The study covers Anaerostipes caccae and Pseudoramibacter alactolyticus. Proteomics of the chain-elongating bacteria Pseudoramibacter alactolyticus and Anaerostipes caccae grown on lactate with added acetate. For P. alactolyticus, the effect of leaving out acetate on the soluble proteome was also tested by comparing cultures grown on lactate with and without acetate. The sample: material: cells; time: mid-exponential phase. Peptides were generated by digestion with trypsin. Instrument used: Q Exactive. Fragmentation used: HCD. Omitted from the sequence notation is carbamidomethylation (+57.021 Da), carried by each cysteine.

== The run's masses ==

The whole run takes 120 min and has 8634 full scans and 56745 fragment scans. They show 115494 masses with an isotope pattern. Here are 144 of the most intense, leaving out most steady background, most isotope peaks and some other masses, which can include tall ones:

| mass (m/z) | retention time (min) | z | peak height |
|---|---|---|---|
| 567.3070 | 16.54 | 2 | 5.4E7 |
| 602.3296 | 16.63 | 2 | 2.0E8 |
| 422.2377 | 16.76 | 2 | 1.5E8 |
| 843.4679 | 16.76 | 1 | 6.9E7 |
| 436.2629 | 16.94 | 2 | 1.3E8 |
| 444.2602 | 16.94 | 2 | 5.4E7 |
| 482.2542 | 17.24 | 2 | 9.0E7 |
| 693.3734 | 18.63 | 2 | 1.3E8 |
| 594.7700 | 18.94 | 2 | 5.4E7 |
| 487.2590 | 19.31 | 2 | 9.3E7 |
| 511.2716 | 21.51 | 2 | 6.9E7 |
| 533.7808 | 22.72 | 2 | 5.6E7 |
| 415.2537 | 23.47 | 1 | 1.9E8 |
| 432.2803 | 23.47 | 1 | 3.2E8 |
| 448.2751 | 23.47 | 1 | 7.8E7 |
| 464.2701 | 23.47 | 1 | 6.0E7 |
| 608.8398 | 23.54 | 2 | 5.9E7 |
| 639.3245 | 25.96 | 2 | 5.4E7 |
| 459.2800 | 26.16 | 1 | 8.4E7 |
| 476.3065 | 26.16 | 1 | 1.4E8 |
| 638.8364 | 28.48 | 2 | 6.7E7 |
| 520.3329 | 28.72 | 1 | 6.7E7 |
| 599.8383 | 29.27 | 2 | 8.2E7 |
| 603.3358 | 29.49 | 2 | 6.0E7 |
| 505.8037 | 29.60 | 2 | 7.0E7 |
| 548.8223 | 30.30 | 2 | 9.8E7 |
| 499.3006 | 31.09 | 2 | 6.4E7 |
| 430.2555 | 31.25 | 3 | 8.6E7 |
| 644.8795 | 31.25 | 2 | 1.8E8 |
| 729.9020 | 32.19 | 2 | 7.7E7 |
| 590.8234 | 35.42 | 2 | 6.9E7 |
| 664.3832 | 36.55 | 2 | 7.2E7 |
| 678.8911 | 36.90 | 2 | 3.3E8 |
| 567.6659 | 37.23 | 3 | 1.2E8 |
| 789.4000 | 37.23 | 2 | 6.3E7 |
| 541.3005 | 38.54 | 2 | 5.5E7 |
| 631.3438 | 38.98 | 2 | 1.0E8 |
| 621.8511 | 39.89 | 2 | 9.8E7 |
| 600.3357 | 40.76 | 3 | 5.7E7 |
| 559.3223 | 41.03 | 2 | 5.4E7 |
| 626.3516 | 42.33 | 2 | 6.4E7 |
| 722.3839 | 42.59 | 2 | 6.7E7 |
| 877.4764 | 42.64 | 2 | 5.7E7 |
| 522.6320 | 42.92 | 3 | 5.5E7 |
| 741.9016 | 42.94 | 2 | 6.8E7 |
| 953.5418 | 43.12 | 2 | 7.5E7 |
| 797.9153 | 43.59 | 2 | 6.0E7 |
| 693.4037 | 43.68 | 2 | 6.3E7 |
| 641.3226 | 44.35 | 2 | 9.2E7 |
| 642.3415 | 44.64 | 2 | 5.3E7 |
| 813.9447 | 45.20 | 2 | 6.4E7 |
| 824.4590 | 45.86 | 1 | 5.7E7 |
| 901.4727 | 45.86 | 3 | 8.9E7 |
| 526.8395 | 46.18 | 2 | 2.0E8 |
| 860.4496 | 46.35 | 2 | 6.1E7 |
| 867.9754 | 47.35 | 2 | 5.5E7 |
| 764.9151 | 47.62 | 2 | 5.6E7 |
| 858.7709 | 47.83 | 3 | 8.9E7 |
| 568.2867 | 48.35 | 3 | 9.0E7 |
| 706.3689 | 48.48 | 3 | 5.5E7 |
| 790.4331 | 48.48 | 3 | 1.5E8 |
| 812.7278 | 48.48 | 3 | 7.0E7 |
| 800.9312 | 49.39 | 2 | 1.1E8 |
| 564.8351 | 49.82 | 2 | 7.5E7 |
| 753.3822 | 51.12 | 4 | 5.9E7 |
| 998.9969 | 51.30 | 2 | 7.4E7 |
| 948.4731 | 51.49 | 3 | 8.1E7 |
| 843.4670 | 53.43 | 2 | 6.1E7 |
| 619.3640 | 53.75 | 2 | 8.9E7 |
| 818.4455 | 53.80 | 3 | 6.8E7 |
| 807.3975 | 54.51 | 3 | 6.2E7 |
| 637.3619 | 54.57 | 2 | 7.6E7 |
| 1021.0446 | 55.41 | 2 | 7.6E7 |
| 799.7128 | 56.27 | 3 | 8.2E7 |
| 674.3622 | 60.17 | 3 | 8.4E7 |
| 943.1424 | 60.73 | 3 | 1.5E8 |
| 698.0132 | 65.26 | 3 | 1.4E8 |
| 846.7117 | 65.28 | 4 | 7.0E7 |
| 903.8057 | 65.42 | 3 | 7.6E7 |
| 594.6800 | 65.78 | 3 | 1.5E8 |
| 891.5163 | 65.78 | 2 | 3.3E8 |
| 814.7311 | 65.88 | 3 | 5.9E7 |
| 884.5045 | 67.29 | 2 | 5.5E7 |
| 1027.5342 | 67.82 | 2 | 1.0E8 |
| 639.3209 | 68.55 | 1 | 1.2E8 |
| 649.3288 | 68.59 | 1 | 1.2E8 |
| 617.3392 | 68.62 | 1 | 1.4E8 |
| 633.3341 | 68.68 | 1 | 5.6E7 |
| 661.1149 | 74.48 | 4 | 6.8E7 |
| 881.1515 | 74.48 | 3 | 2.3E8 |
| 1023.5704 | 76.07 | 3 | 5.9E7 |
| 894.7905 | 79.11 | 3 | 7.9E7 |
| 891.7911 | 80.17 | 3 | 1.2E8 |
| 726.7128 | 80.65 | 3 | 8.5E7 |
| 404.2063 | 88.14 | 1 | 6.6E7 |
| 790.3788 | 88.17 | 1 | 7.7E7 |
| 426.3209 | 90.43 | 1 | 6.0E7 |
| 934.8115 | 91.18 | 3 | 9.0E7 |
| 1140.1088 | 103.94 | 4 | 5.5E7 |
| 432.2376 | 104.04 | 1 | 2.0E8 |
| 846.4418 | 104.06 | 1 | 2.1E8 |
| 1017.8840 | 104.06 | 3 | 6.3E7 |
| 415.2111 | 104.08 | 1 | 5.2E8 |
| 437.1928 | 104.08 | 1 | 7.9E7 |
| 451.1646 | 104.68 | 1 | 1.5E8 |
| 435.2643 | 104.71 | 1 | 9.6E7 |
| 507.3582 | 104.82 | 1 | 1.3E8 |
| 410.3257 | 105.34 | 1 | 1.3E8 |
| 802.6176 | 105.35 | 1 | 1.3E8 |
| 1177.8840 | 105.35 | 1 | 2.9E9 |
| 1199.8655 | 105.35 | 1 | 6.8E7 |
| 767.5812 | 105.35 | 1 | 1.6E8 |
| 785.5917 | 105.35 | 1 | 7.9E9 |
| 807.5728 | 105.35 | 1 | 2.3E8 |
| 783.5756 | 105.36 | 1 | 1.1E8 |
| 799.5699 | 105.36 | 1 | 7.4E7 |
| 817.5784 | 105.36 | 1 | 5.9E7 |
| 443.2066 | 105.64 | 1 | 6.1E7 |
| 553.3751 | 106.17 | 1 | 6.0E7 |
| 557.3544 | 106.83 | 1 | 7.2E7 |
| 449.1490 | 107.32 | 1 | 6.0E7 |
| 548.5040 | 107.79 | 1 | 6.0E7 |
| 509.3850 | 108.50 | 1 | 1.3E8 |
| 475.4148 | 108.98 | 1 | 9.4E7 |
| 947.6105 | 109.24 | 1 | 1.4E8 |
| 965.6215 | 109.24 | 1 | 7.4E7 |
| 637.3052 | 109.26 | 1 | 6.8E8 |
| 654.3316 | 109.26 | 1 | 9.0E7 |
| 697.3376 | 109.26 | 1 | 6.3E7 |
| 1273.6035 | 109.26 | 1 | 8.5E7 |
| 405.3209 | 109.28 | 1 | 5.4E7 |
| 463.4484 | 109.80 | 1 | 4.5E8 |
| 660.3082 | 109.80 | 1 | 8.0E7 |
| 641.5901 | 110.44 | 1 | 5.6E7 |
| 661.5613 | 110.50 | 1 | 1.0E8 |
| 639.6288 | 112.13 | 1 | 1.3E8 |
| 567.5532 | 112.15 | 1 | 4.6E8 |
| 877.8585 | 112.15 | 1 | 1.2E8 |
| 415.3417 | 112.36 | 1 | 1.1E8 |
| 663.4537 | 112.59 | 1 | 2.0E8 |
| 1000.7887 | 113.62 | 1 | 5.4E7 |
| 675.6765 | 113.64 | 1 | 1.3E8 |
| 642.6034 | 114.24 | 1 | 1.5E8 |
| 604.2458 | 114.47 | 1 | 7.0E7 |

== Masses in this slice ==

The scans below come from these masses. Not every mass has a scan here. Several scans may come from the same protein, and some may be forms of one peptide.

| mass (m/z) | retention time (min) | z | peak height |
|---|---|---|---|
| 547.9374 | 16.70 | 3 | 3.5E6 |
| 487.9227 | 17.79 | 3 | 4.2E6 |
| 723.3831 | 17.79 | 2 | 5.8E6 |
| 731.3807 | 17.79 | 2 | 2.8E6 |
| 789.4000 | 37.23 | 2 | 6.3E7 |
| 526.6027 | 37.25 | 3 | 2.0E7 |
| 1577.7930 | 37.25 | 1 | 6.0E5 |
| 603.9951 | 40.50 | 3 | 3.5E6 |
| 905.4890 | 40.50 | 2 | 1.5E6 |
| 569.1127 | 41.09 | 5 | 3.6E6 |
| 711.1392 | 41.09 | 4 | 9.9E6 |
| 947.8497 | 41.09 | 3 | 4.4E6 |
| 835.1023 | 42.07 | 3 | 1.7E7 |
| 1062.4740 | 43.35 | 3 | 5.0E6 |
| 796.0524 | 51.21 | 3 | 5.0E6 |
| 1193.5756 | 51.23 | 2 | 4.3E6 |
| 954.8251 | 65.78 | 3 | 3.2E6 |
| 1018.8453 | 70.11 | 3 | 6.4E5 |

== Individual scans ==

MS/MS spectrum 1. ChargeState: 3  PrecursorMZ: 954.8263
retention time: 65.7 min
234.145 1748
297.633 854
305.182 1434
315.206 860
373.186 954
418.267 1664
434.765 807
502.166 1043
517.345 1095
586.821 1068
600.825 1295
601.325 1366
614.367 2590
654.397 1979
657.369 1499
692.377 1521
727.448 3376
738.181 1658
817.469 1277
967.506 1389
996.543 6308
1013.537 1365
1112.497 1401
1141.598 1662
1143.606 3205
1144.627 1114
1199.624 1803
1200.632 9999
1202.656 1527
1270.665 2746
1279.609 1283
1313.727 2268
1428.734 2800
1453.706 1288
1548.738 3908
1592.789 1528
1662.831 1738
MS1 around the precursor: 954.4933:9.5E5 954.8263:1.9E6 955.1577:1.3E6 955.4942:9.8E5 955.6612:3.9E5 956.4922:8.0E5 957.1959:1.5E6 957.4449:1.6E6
Peptide: KSVWIIGGDGWAYDIGFGGLDHVLASK selected as M+1 [very strong]
Source protein: Pyruvate:ferredoxin oxidoreductase (nifJ, E6MEU9)
Fragment matches:
234.145 1748 "y2"
297.633 854 "?"
305.182 1434 "y3"
315.206 860 "b3"
373.186 954 "int. SVW"
418.267 1664 "y4"
434.765 807 "?"
502.166 1043 "?"
517.345 1095 "?"
586.821 1068 "?"
600.825 1295 "y12++"
601.325 1366 "y12++ 13C"
614.367 2590 "b5"
654.397 1979 "y6"
657.369 1499 "y13++"
692.377 1521 "?"
727.448 3376 "b6"
738.181 1658 "?"
817.469 1277 "?"
967.506 1389 "?"
996.543 6308 "y10"
1013.537 1365 "b10"
1112.497 1401 "?"
1141.598 1662 "?"
1143.606 3205 "y11"
1144.627 1114 "?"
1199.624 1803 "b11"
1200.632 9999 "y12"
1202.656 1527 "?"
1270.665 2746 "b12"
1279.609 1283 "?"
1313.727 2268 "y13"
1428.734 2800 "y14"
1453.706 1288 "?"
1548.738 3908 "b14"
1592.789 1528 "?"
1662.831 1738 "y16"

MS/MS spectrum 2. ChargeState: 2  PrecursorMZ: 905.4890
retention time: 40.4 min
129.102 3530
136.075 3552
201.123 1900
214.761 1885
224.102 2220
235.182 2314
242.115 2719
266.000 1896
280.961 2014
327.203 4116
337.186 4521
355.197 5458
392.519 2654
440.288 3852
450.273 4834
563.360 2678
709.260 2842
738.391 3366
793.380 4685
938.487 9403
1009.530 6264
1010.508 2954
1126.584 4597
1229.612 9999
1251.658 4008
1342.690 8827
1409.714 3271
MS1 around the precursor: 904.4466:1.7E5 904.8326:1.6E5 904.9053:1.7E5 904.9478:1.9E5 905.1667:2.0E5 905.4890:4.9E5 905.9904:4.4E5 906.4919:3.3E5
Peptide: GPSLIIGYAPCINHGIK [strong]
Source protein: Pyruvate:ferredoxin oxidoreductase (nifJ, E6MEU9)
Fragment matches:
129.102 3530 "y1-H2O"
136.075 3552 "imm. Y"
201.123 1900 "int. SL"
214.761 1885 "?"
224.102 2220 "b3-H2O"
235.182 2314 "?"
242.115 2719 "b3"
266.000 1896 "?"
280.961 2014 "?"
327.203 4116 "a4"
337.186 4521 "b4-H2O"
355.197 5458 "b4"
392.519 2654 "?"
440.288 3852 "?"
450.273 4834 "b5-H2O"
563.360 2678 "b6-H2O"
709.260 2842 "?"
738.391 3366 "?"
793.380 4685 "?"
938.487 9403 "y8"
1009.530 6264 "y9"
1010.508 2954 "?"
1126.584 4597 "?"
1229.612 9999 "y11"
1251.658 4008 "?"
1342.690 8827 "y12"
1409.714 3271 "?"

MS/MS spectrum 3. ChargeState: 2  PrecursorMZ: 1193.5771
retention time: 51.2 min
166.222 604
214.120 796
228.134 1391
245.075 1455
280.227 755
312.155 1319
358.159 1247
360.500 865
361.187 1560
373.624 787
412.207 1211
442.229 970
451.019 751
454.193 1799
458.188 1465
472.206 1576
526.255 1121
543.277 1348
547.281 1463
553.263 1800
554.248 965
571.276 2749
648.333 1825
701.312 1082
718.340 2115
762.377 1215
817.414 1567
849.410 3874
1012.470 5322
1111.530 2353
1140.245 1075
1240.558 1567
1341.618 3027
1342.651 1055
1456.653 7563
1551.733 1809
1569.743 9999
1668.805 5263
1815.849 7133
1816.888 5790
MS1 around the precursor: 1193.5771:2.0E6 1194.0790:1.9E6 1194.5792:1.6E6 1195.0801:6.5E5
Peptide: EDINVFVLDTEVYSNTGGQASK [very strong]
Source protein: Pyruvate:ferredoxin oxidoreductase (nifJ, E6MEU9)
Fragment matches:
166.222 604 "?"
214.120 796 "int. NV"
228.134 1391 "int. IN"
245.075 1455 "b2"
280.227 755 "?"
312.155 1319 "?"
358.159 1247 "b3"
360.500 865 "?"
361.187 1560 "int. NVF"
373.624 787 "?"
412.207 1211 "?"
442.229 970 "int. DINV"
451.019 751 "?"
454.193 1799 "b4-H2O"
458.188 1465 "?"
472.206 1576 "b4"
526.255 1121 "?"
543.277 1348 "a5"
547.281 1463 "y6"
553.263 1800 "b5-H2O"
554.248 965 "b5-NH3"
571.276 2749 "b5"
648.333 1825 "y7"
701.312 1082 "b6-NH3"
718.340 2115 "b6"
762.377 1215 "y8"
817.414 1567 "b7"
849.410 3874 "y9"
1012.470 5322 "y10"
1111.530 2353 "y11"
1140.245 1075 "?"
1240.558 1567 "y12"
1341.618 3027 "y13"
1342.651 1055 "?"
1456.653 7563 "y14"
1551.733 1809 "y15-H2O"
1569.743 9999 "y15"
1668.805 5263 "y16"
1815.849 7133 "y17"
1816.888 5790 "?"

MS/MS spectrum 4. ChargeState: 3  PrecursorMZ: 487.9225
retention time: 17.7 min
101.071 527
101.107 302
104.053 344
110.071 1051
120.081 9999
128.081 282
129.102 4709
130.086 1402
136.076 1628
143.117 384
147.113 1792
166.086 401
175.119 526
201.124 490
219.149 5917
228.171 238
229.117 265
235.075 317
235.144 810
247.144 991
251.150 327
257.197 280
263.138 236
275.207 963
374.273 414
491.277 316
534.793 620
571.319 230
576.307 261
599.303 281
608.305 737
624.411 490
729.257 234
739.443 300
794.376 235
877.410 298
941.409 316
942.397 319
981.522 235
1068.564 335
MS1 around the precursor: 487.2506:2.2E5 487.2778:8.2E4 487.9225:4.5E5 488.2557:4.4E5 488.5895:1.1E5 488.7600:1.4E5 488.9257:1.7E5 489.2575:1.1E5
Peptide: FVM(ox)SNQDHLVKK [very strong]
Source protein: Pyruvate:ferredoxin oxidoreductase (nifJ, E6MEU9)
Fragment matches:
101.071 527 "imm. Q"
101.107 302 "imm. K"
104.053 344 "imm. M"
110.071 1051 "imm. H"
120.081 9999 "imm. F"
128.081 282 "?"
129.102 4709 "y1-H2O"
130.086 1402 "y1-NH3"
136.076 1628 "?"
143.117 384 "?"
147.113 1792 "y1"
166.086 401 "?"
175.119 526 "?"
201.124 490 "?"
219.149 5917 "a2"
228.171 238 "int. VK"
229.117 265 "?"
235.075 317 "int. M(ox)S"
235.144 810 "?"
247.144 991 "b2"
251.150 327 "int. HL"
257.197 280 "y2-H2O"
263.138 236 "?"
275.207 963 "y2"
374.273 414 "y3"
491.277 316 "y8++"
534.793 620 "y9++"
571.319 230 "?"
576.307 261 "y10-CH4SO++"
599.303 281 "y10-H2O++"
608.305 737 "y10++"
624.411 490 "y5"
729.257 234 "?"
739.443 300 "y6"
794.376 235 "?"
877.410 298 "?"
941.409 316 "?"
942.397 319 "?"
981.522 235 "?"
1068.564 335 "y9"

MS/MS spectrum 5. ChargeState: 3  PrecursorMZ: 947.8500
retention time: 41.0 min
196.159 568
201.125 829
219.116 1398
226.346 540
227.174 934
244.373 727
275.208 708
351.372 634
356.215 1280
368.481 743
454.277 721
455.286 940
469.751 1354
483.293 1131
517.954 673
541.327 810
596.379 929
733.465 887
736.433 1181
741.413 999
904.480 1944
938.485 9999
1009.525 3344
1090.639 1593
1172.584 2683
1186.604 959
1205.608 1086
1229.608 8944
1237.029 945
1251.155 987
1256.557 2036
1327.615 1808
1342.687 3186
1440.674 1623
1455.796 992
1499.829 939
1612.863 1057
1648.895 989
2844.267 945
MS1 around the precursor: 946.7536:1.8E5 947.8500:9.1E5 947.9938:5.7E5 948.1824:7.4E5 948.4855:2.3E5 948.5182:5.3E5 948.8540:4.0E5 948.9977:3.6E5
Against scan 2, this peptide measures about 1031.56 Da heavier. The peaks in common include that scan's y8, y9, y11 and y12.
Peptide: VLKEAEAYKGPSLIIGYAPCINHGIK [strong]
Source protein: Pyruvate:ferredoxin oxidoreductase (nifJ, E6MEU9)
Fragment matches:
196.159 568 "?"
201.125 829 "int. SL"
219.116 1398 "?"
226.346 540 "?"
227.174 934 "int. LI"
244.373 727 "?"
275.208 708 "?"
351.372 634 "?"
356.215 1280 "?"
368.481 743 "?"
454.277 721 "y4"
455.286 940 "?"
469.751 1354 "y8++"
483.293 1131 "?"
517.954 673 "?"
541.327 810 "b5"
596.379 929 "?"
733.465 887 "?"
736.433 1181 "?"
741.413 999 "b7"
904.480 1944 "b8"
938.485 9999 "y8"
1009.525 3344 "y9"
1090.639 1593 "?"
1172.584 2683 "y10"
1186.604 959 "y22++"
1205.608 1086 "?"
1229.608 8944 "y11"
1237.029 945 "?"
1251.155 987 "y23++"
1256.557 2036 "?"
1327.615 1808 "?"
1342.687 3186 "y12"
1440.674 1623 "?"
1455.796 992 "y13"
1499.829 939 "b14"
1612.863 1057 "?"
1648.895 989 "?"
2844.267 945 "?"

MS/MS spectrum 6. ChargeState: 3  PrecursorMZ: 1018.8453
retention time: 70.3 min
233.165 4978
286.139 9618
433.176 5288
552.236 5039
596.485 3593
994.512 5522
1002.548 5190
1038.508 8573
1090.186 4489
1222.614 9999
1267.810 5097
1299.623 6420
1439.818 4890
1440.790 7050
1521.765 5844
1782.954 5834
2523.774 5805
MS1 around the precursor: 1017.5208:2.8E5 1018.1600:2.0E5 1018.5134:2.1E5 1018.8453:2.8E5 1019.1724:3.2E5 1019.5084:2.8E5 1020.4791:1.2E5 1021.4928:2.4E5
Peptide: DLGM(ox)IAATYGYVYVAQVAIGADKNQFMK selected as M+1 [weak]
Source protein: Pyruvate:ferredoxin oxidoreductase (nifJ, E6MEU9), if the peptide is right
Fragment matches:
233.165 4978 "?"
286.139 9618 "b3"
433.176 5288 "b4"
552.236 5039 "?"
596.485 3593 "?"
994.512 5522 "?"
1002.548 5190 "?"
1038.508 8573 "y9"
1090.186 4489 "?"
1222.614 9999 "y11"
1267.810 5097 "?"
1299.623 6420 "?"
1439.818 4890 "?"
1440.790 7050 "?"
1521.765 5844 "?"
1782.954 5834 "y16"
2523.774 5805 "?"

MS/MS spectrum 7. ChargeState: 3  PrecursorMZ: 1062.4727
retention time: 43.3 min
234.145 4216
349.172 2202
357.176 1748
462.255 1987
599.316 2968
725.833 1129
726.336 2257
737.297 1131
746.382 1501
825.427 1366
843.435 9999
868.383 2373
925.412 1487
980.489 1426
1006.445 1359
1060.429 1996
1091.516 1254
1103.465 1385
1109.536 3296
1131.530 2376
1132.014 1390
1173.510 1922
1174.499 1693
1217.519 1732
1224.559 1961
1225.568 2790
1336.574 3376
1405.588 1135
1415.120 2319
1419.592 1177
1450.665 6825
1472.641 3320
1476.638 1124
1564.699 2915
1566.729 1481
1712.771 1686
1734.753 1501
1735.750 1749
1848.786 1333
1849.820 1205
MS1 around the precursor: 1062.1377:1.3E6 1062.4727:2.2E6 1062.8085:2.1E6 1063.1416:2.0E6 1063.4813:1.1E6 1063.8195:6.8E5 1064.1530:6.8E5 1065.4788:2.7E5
Peptide: AAVDCGYWHLYHFN(deam)PEDEHPFHLDSK [strong]
Source protein: Pyruvate:ferredoxin oxidoreductase (nifJ, E6MEU9)
Fragment matches:
234.145 4216 "y2"
349.172 2202 "y3"
357.176 1748 "b4"
462.255 1987 "y4"
599.316 2968 "y5"
725.833 1129 "y12++"
726.336 2257 "?"
737.297 1131 "b7"
746.382 1501 "y6"
825.427 1366 "y7-H2O"
843.435 9999 "y7"
868.383 2373 "b14++"
925.412 1487 "y15++"
980.489 1426 "y8"
1006.445 1359 "?"
1060.429 1996 "b9"
1091.516 1254 "y9-H2O"
1103.465 1385 "b18++"
1109.536 3296 "y9"
1131.530 2376 "?"
1132.014 1390 "y18++"
1173.510 1922 "b10"
1174.499 1693 "?"
1217.519 1732 "?"
1224.559 1961 "y10"
1225.568 2790 "y10 13C"
1336.574 3376 "b11"
1405.588 1135 "?"
1415.120 2319 "y22++"
1419.592 1177 "?"
1450.665 6825 "y12"
1472.641 3320 "y23++"
1476.638 1124 "b24++"
1564.699 2915 "?"
1566.729 1481 "?"
1712.771 1686 "y14"
1734.753 1501 "?"
1735.750 1749 "b14"
1848.786 1333 "?"
1849.820 1205 "y15"

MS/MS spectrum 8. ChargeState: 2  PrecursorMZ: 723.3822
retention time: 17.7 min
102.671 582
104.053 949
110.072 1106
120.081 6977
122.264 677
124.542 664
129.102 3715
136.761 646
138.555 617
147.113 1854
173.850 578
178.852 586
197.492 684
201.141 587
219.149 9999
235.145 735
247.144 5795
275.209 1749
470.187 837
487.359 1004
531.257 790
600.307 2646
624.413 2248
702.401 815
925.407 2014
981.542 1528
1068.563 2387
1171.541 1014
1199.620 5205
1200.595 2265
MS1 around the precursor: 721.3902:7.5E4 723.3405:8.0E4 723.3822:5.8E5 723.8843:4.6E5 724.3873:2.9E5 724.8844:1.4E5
Compared with scan 4, this peptide measures about 16.00 Da lighter. Recurring here: scan 4's b2, y1, y2, y5 and y9. Moved by the same mass, divided by the ion's charge: that scan's y10++ to 600.31.
Peptide: FVMSNQDHLVKK [very strong]
Source protein: Pyruvate:ferredoxin oxidoreductase (nifJ, E6MEU9)
Fragment matches:
102.671 582 "?"
104.053 949 "imm. M"
110.072 1106 "imm. H"
120.081 6977 "imm. F"
122.264 677 "?"
124.542 664 "?"
129.102 3715 "y1-H2O"
136.761 646 "?"
138.555 617 "?"
147.113 1854 "y1"
173.850 578 "?"
178.852 586 "?"
197.492 684 "?"
201.141 587 "?"
219.149 9999 "a2"
235.145 735 "?"
247.144 5795 "b2"
275.209 1749 "y2"
470.187 837 "?"
487.359 1004 "y4"
531.257 790 "?"
600.307 2646 "y10++"
624.413 2248 "y5"
702.401 815 "?"
925.407 2014 "?"
981.542 1528 "y8"
1068.563 2387 "y9"
1171.541 1014 "b10"
1199.620 5205 "y10"
1200.595 2265 "?"

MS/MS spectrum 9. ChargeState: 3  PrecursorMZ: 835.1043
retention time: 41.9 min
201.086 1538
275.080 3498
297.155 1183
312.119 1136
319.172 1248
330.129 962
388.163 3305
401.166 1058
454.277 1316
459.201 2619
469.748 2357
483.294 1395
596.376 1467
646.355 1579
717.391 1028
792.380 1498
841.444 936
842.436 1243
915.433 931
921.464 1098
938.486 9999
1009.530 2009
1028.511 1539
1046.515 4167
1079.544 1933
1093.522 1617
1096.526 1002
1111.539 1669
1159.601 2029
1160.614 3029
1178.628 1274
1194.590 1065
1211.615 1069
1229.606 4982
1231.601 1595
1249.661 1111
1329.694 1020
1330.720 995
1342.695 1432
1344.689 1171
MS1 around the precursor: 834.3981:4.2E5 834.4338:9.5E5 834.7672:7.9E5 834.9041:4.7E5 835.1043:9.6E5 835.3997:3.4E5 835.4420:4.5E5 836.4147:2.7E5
Peptide: EAEAYKGPSLIIGYAPCINHGIK selected as M+2 [very strong]
Source protein: Pyruvate:ferredoxin oxidoreductase (nifJ, E6MEU9)
Fragment matches:
201.086 1538 "b2"
275.080 3498 "?"
297.155 1183 "?"
312.119 1136 "b3-H2O"
319.172 1248 "?"
330.129 962 "b3"
388.163 3305 "int. CIN"
401.166 1058 "b4"
454.277 1316 "y4"
459.201 2619 "?"
469.748 2357 "y8++"
483.294 1395 "?"
596.376 1467 "?"
646.355 1579 "?"
717.391 1028 "?"
792.380 1498 "?"
841.444 936 "y7"
842.436 1243 "?"
915.433 931 "?"
921.464 1098 "y8-NH3"
938.486 9999 "y8"
1009.530 2009 "y9"
1028.511 1539 "b10-H2O"
1046.515 4167 "b10"
1079.544 1933 "?"
1093.522 1617 "?"
1096.526 1002 "?"
1111.539 1669 "?"
1159.601 2029 "b11"
1160.614 3029 "b11 13C"
1178.628 1274 "?"
1194.590 1065 "?"
1211.615 1069 "?"
1229.606 4982 "y11"
1231.601 1595 "?"
1249.661 1111 "?"
1329.694 1020 "b13"
1330.720 995 "?"
1342.695 1432 "y12"
1344.689 1171 "?"

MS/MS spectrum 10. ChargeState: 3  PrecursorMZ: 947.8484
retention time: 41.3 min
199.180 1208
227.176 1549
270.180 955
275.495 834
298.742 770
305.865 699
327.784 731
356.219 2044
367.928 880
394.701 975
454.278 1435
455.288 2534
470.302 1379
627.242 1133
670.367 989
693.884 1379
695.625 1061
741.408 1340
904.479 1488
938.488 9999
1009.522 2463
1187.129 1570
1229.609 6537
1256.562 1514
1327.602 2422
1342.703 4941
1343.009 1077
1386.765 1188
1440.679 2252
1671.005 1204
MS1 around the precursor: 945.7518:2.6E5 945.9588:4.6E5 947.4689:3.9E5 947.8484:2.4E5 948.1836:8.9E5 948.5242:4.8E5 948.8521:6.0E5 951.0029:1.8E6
Same precursor as scan 5 and at about the same time. The peaks in common include that scan's b7, b8, y4, y8, y9, y11 and y12.
Peptide: VLKEAEAYKGPSLIIGYAPCINHGIK [strong]
Source protein: Pyruvate:ferredoxin oxidoreductase (nifJ, E6MEU9)
Fragment matches:
199.180 1208 "int. LI-CO"
227.176 1549 "int. LI"
270.180 955 "?"
275.495 834 "?"
298.742 770 "?"
305.865 699 "?"
327.784 731 "?"
356.219 2044 "?"
367.928 880 "?"
394.701 975 "?"
454.278 1435 "y4"
455.288 2534 "?"
470.302 1379 "b4"
627.242 1133 "?"
670.367 989 "b6"
693.884 1379 "b13++"
695.625 1061 "?"
741.408 1340 "b7"
904.479 1488 "b8"
938.488 9999 "y8"
1009.522 2463 "y9"
1187.129 1570 "?"
1229.609 6537 "y11"
1256.562 1514 "?"
1327.602 2422 "?"
1342.703 4941 "y12"
1343.009 1077 "?"
1386.765 1188 "b13"
1440.679 2252 "?"
1671.005 1204 "?"

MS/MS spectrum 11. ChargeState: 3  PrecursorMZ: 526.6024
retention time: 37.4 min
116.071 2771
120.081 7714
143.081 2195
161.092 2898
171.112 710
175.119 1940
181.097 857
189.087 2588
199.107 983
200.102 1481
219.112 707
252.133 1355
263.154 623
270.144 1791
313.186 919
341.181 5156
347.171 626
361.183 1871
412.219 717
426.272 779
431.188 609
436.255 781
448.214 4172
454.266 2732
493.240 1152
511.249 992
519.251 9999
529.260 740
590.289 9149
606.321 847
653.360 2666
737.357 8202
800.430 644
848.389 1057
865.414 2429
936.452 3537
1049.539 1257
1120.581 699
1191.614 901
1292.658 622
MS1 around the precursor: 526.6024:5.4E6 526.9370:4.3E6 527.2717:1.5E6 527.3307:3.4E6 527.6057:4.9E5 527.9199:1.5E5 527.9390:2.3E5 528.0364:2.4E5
Peptide: STPTAAIAQFAASGER [very strong]
Source protein: Pyruvate:ferredoxin oxidoreductase (nifJ, E6MEU9)
Fragment matches:
116.071 2771 "?"
120.081 7714 "imm. F"
143.081 2195 "int. AA"
161.092 2898 "a2"
171.112 710 "int. TP-CO"
175.119 1940 "y1"
181.097 857 "y3++"
189.087 2588 "b2"
199.107 983 "int. TP"
200.102 1481 "int. AQ"
219.112 707 "int. FA"
252.133 1355 "int. PTA-H2O"
263.154 623 "?"
270.144 1791 "int. PTA"
313.186 919 "int. IAQ"
341.181 5156 "int. PTAA"
347.171 626 "int. AQF"
361.183 1871 "y3"
412.219 717 "?"
426.272 779 "?"
431.188 609 "y4-NH3"
436.255 781 "?"
448.214 4172 "y4"
454.266 2732 "int. PTAAI"
493.240 1152 "?"
511.249 992 "b6-H2O"
519.251 9999 "y5"
529.260 740 "b6"
590.289 9149 "y6"
606.321 847 "?"
653.360 2666 "?"
737.357 8202 "y7"
800.430 644 "?"
848.389 1057 "y8-NH3"
865.414 2429 "y8"
936.452 3537 "y9"
1049.539 1257 "y10"
1120.581 699 "y11"
1191.614 901 "y12"
1292.658 622 "y13"

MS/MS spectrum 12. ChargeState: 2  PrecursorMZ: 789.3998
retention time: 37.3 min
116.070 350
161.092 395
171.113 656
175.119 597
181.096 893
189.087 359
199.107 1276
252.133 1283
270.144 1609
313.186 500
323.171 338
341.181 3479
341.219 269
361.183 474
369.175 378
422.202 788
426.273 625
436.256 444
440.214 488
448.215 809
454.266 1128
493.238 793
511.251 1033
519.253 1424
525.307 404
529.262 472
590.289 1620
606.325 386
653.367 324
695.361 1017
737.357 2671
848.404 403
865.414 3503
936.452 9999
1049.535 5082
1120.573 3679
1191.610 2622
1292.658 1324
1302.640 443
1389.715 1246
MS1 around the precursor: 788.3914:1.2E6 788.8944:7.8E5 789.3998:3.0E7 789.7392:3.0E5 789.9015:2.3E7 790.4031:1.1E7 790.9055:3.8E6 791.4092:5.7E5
Same neutral mass as scan 11, in a different charge state and at about the same time. The peaks in common include that scan's y6, y7, y8, y9, y10, y11, y12 and y13.
Peptide: STPTAAIAQFAASGER [very strong]
Source protein: Pyruvate:ferredoxin oxidoreductase (nifJ, E6MEU9)
Fragment matches:
116.070 350 "?"
161.092 395 "a2"
171.113 656 "int. TP-CO"
175.119 597 "y1"
181.096 893 "int. TP-H2O"
189.087 359 "b2"
199.107 1276 "int. TP"
252.133 1283 "int. PTA-H2O"
270.144 1609 "int. PTA"
313.186 500 "int. IAQ"
323.171 338 "?"
341.181 3479 "int. PTAA"
341.219 269 "?"
361.183 474 "y3"
369.175 378 "b4-H2O"
422.202 788 "?"
426.273 625 "?"
436.256 444 "?"
440.214 488 "b5-H2O"
448.215 809 "y4"
454.266 1128 "int. PTAAI"
493.238 793 "?"
511.251 1033 "b6-H2O"
519.253 1424 "y5"
525.307 404 "?"
529.262 472 "b6"
590.289 1620 "y6"
606.325 386 "?"
653.367 324 "?"
695.361 1017 "y14++"
737.357 2671 "y7"
848.404 403 "?"
865.414 3503 "y8"
936.452 9999 "y9"
1049.535 5082 "y10"
1120.573 3679 "y11"
1191.610 2622 "y12"
1292.658 1324 "y13"
1302.640 443 "?"
1389.715 1246 "y14"

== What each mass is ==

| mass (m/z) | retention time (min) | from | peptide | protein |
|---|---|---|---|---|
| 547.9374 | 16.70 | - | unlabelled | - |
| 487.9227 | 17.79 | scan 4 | FVM(ox)SNQDHLVKK | nifJ |
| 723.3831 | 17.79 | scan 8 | FVMSNQDHLVKK | nifJ |
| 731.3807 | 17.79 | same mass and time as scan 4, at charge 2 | FVM(ox)SNQDHLVKK | nifJ |
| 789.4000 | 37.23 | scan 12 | STPTAAIAQFAASGER | nifJ |
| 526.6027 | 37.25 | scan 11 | STPTAAIAQFAASGER | nifJ |
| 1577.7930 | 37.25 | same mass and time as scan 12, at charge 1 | STPTAAIAQFAASGER | nifJ |
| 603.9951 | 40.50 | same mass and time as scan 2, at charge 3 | GPSLIIGYAPCINHGIK | nifJ |
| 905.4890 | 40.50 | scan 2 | GPSLIIGYAPCINHGIK | nifJ |
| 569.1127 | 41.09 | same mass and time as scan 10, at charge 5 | VLKEAEAYKGPSLIIGYAPCINHGIK | nifJ |
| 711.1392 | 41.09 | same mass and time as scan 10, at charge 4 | VLKEAEAYKGPSLIIGYAPCINHGIK | nifJ |
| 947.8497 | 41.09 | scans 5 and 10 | VLKEAEAYKGPSLIIGYAPCINHGIK | nifJ |
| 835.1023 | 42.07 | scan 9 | EAEAYKGPSLIIGYAPCINHGIK selected as M+2 | nifJ |
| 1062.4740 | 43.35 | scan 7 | AAVDCGYWHLYHFN(deam)PEDEHPFHLDSK | nifJ |
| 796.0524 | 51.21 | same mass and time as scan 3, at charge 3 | EDINVFVLDTEVYSNTGGQASK | nifJ |
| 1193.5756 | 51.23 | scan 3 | EDINVFVLDTEVYSNTGGQASK | nifJ |
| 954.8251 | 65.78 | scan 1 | KSVWIIGGDGWAYDIGFGGLDHVLASK selected as M+1 | nifJ |
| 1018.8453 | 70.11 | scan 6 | DLGM(ox)IAATYGYVYVAQVAIGADKNQFMK selected as M+1 (uncertain) | nifJ, if the peptide is right |

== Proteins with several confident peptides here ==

- Scans 1, 2, 3, 4, 5, 7, 8, 9, 10, 11 and 12: 8 peptides of Pyruvate:ferredoxin oxidoreductase (nifJ, E6MEU9). These scans cover residues 954-1029, 1062-1087 and 1099-1124 of its 1175 residues. Scan 6 may belong here too.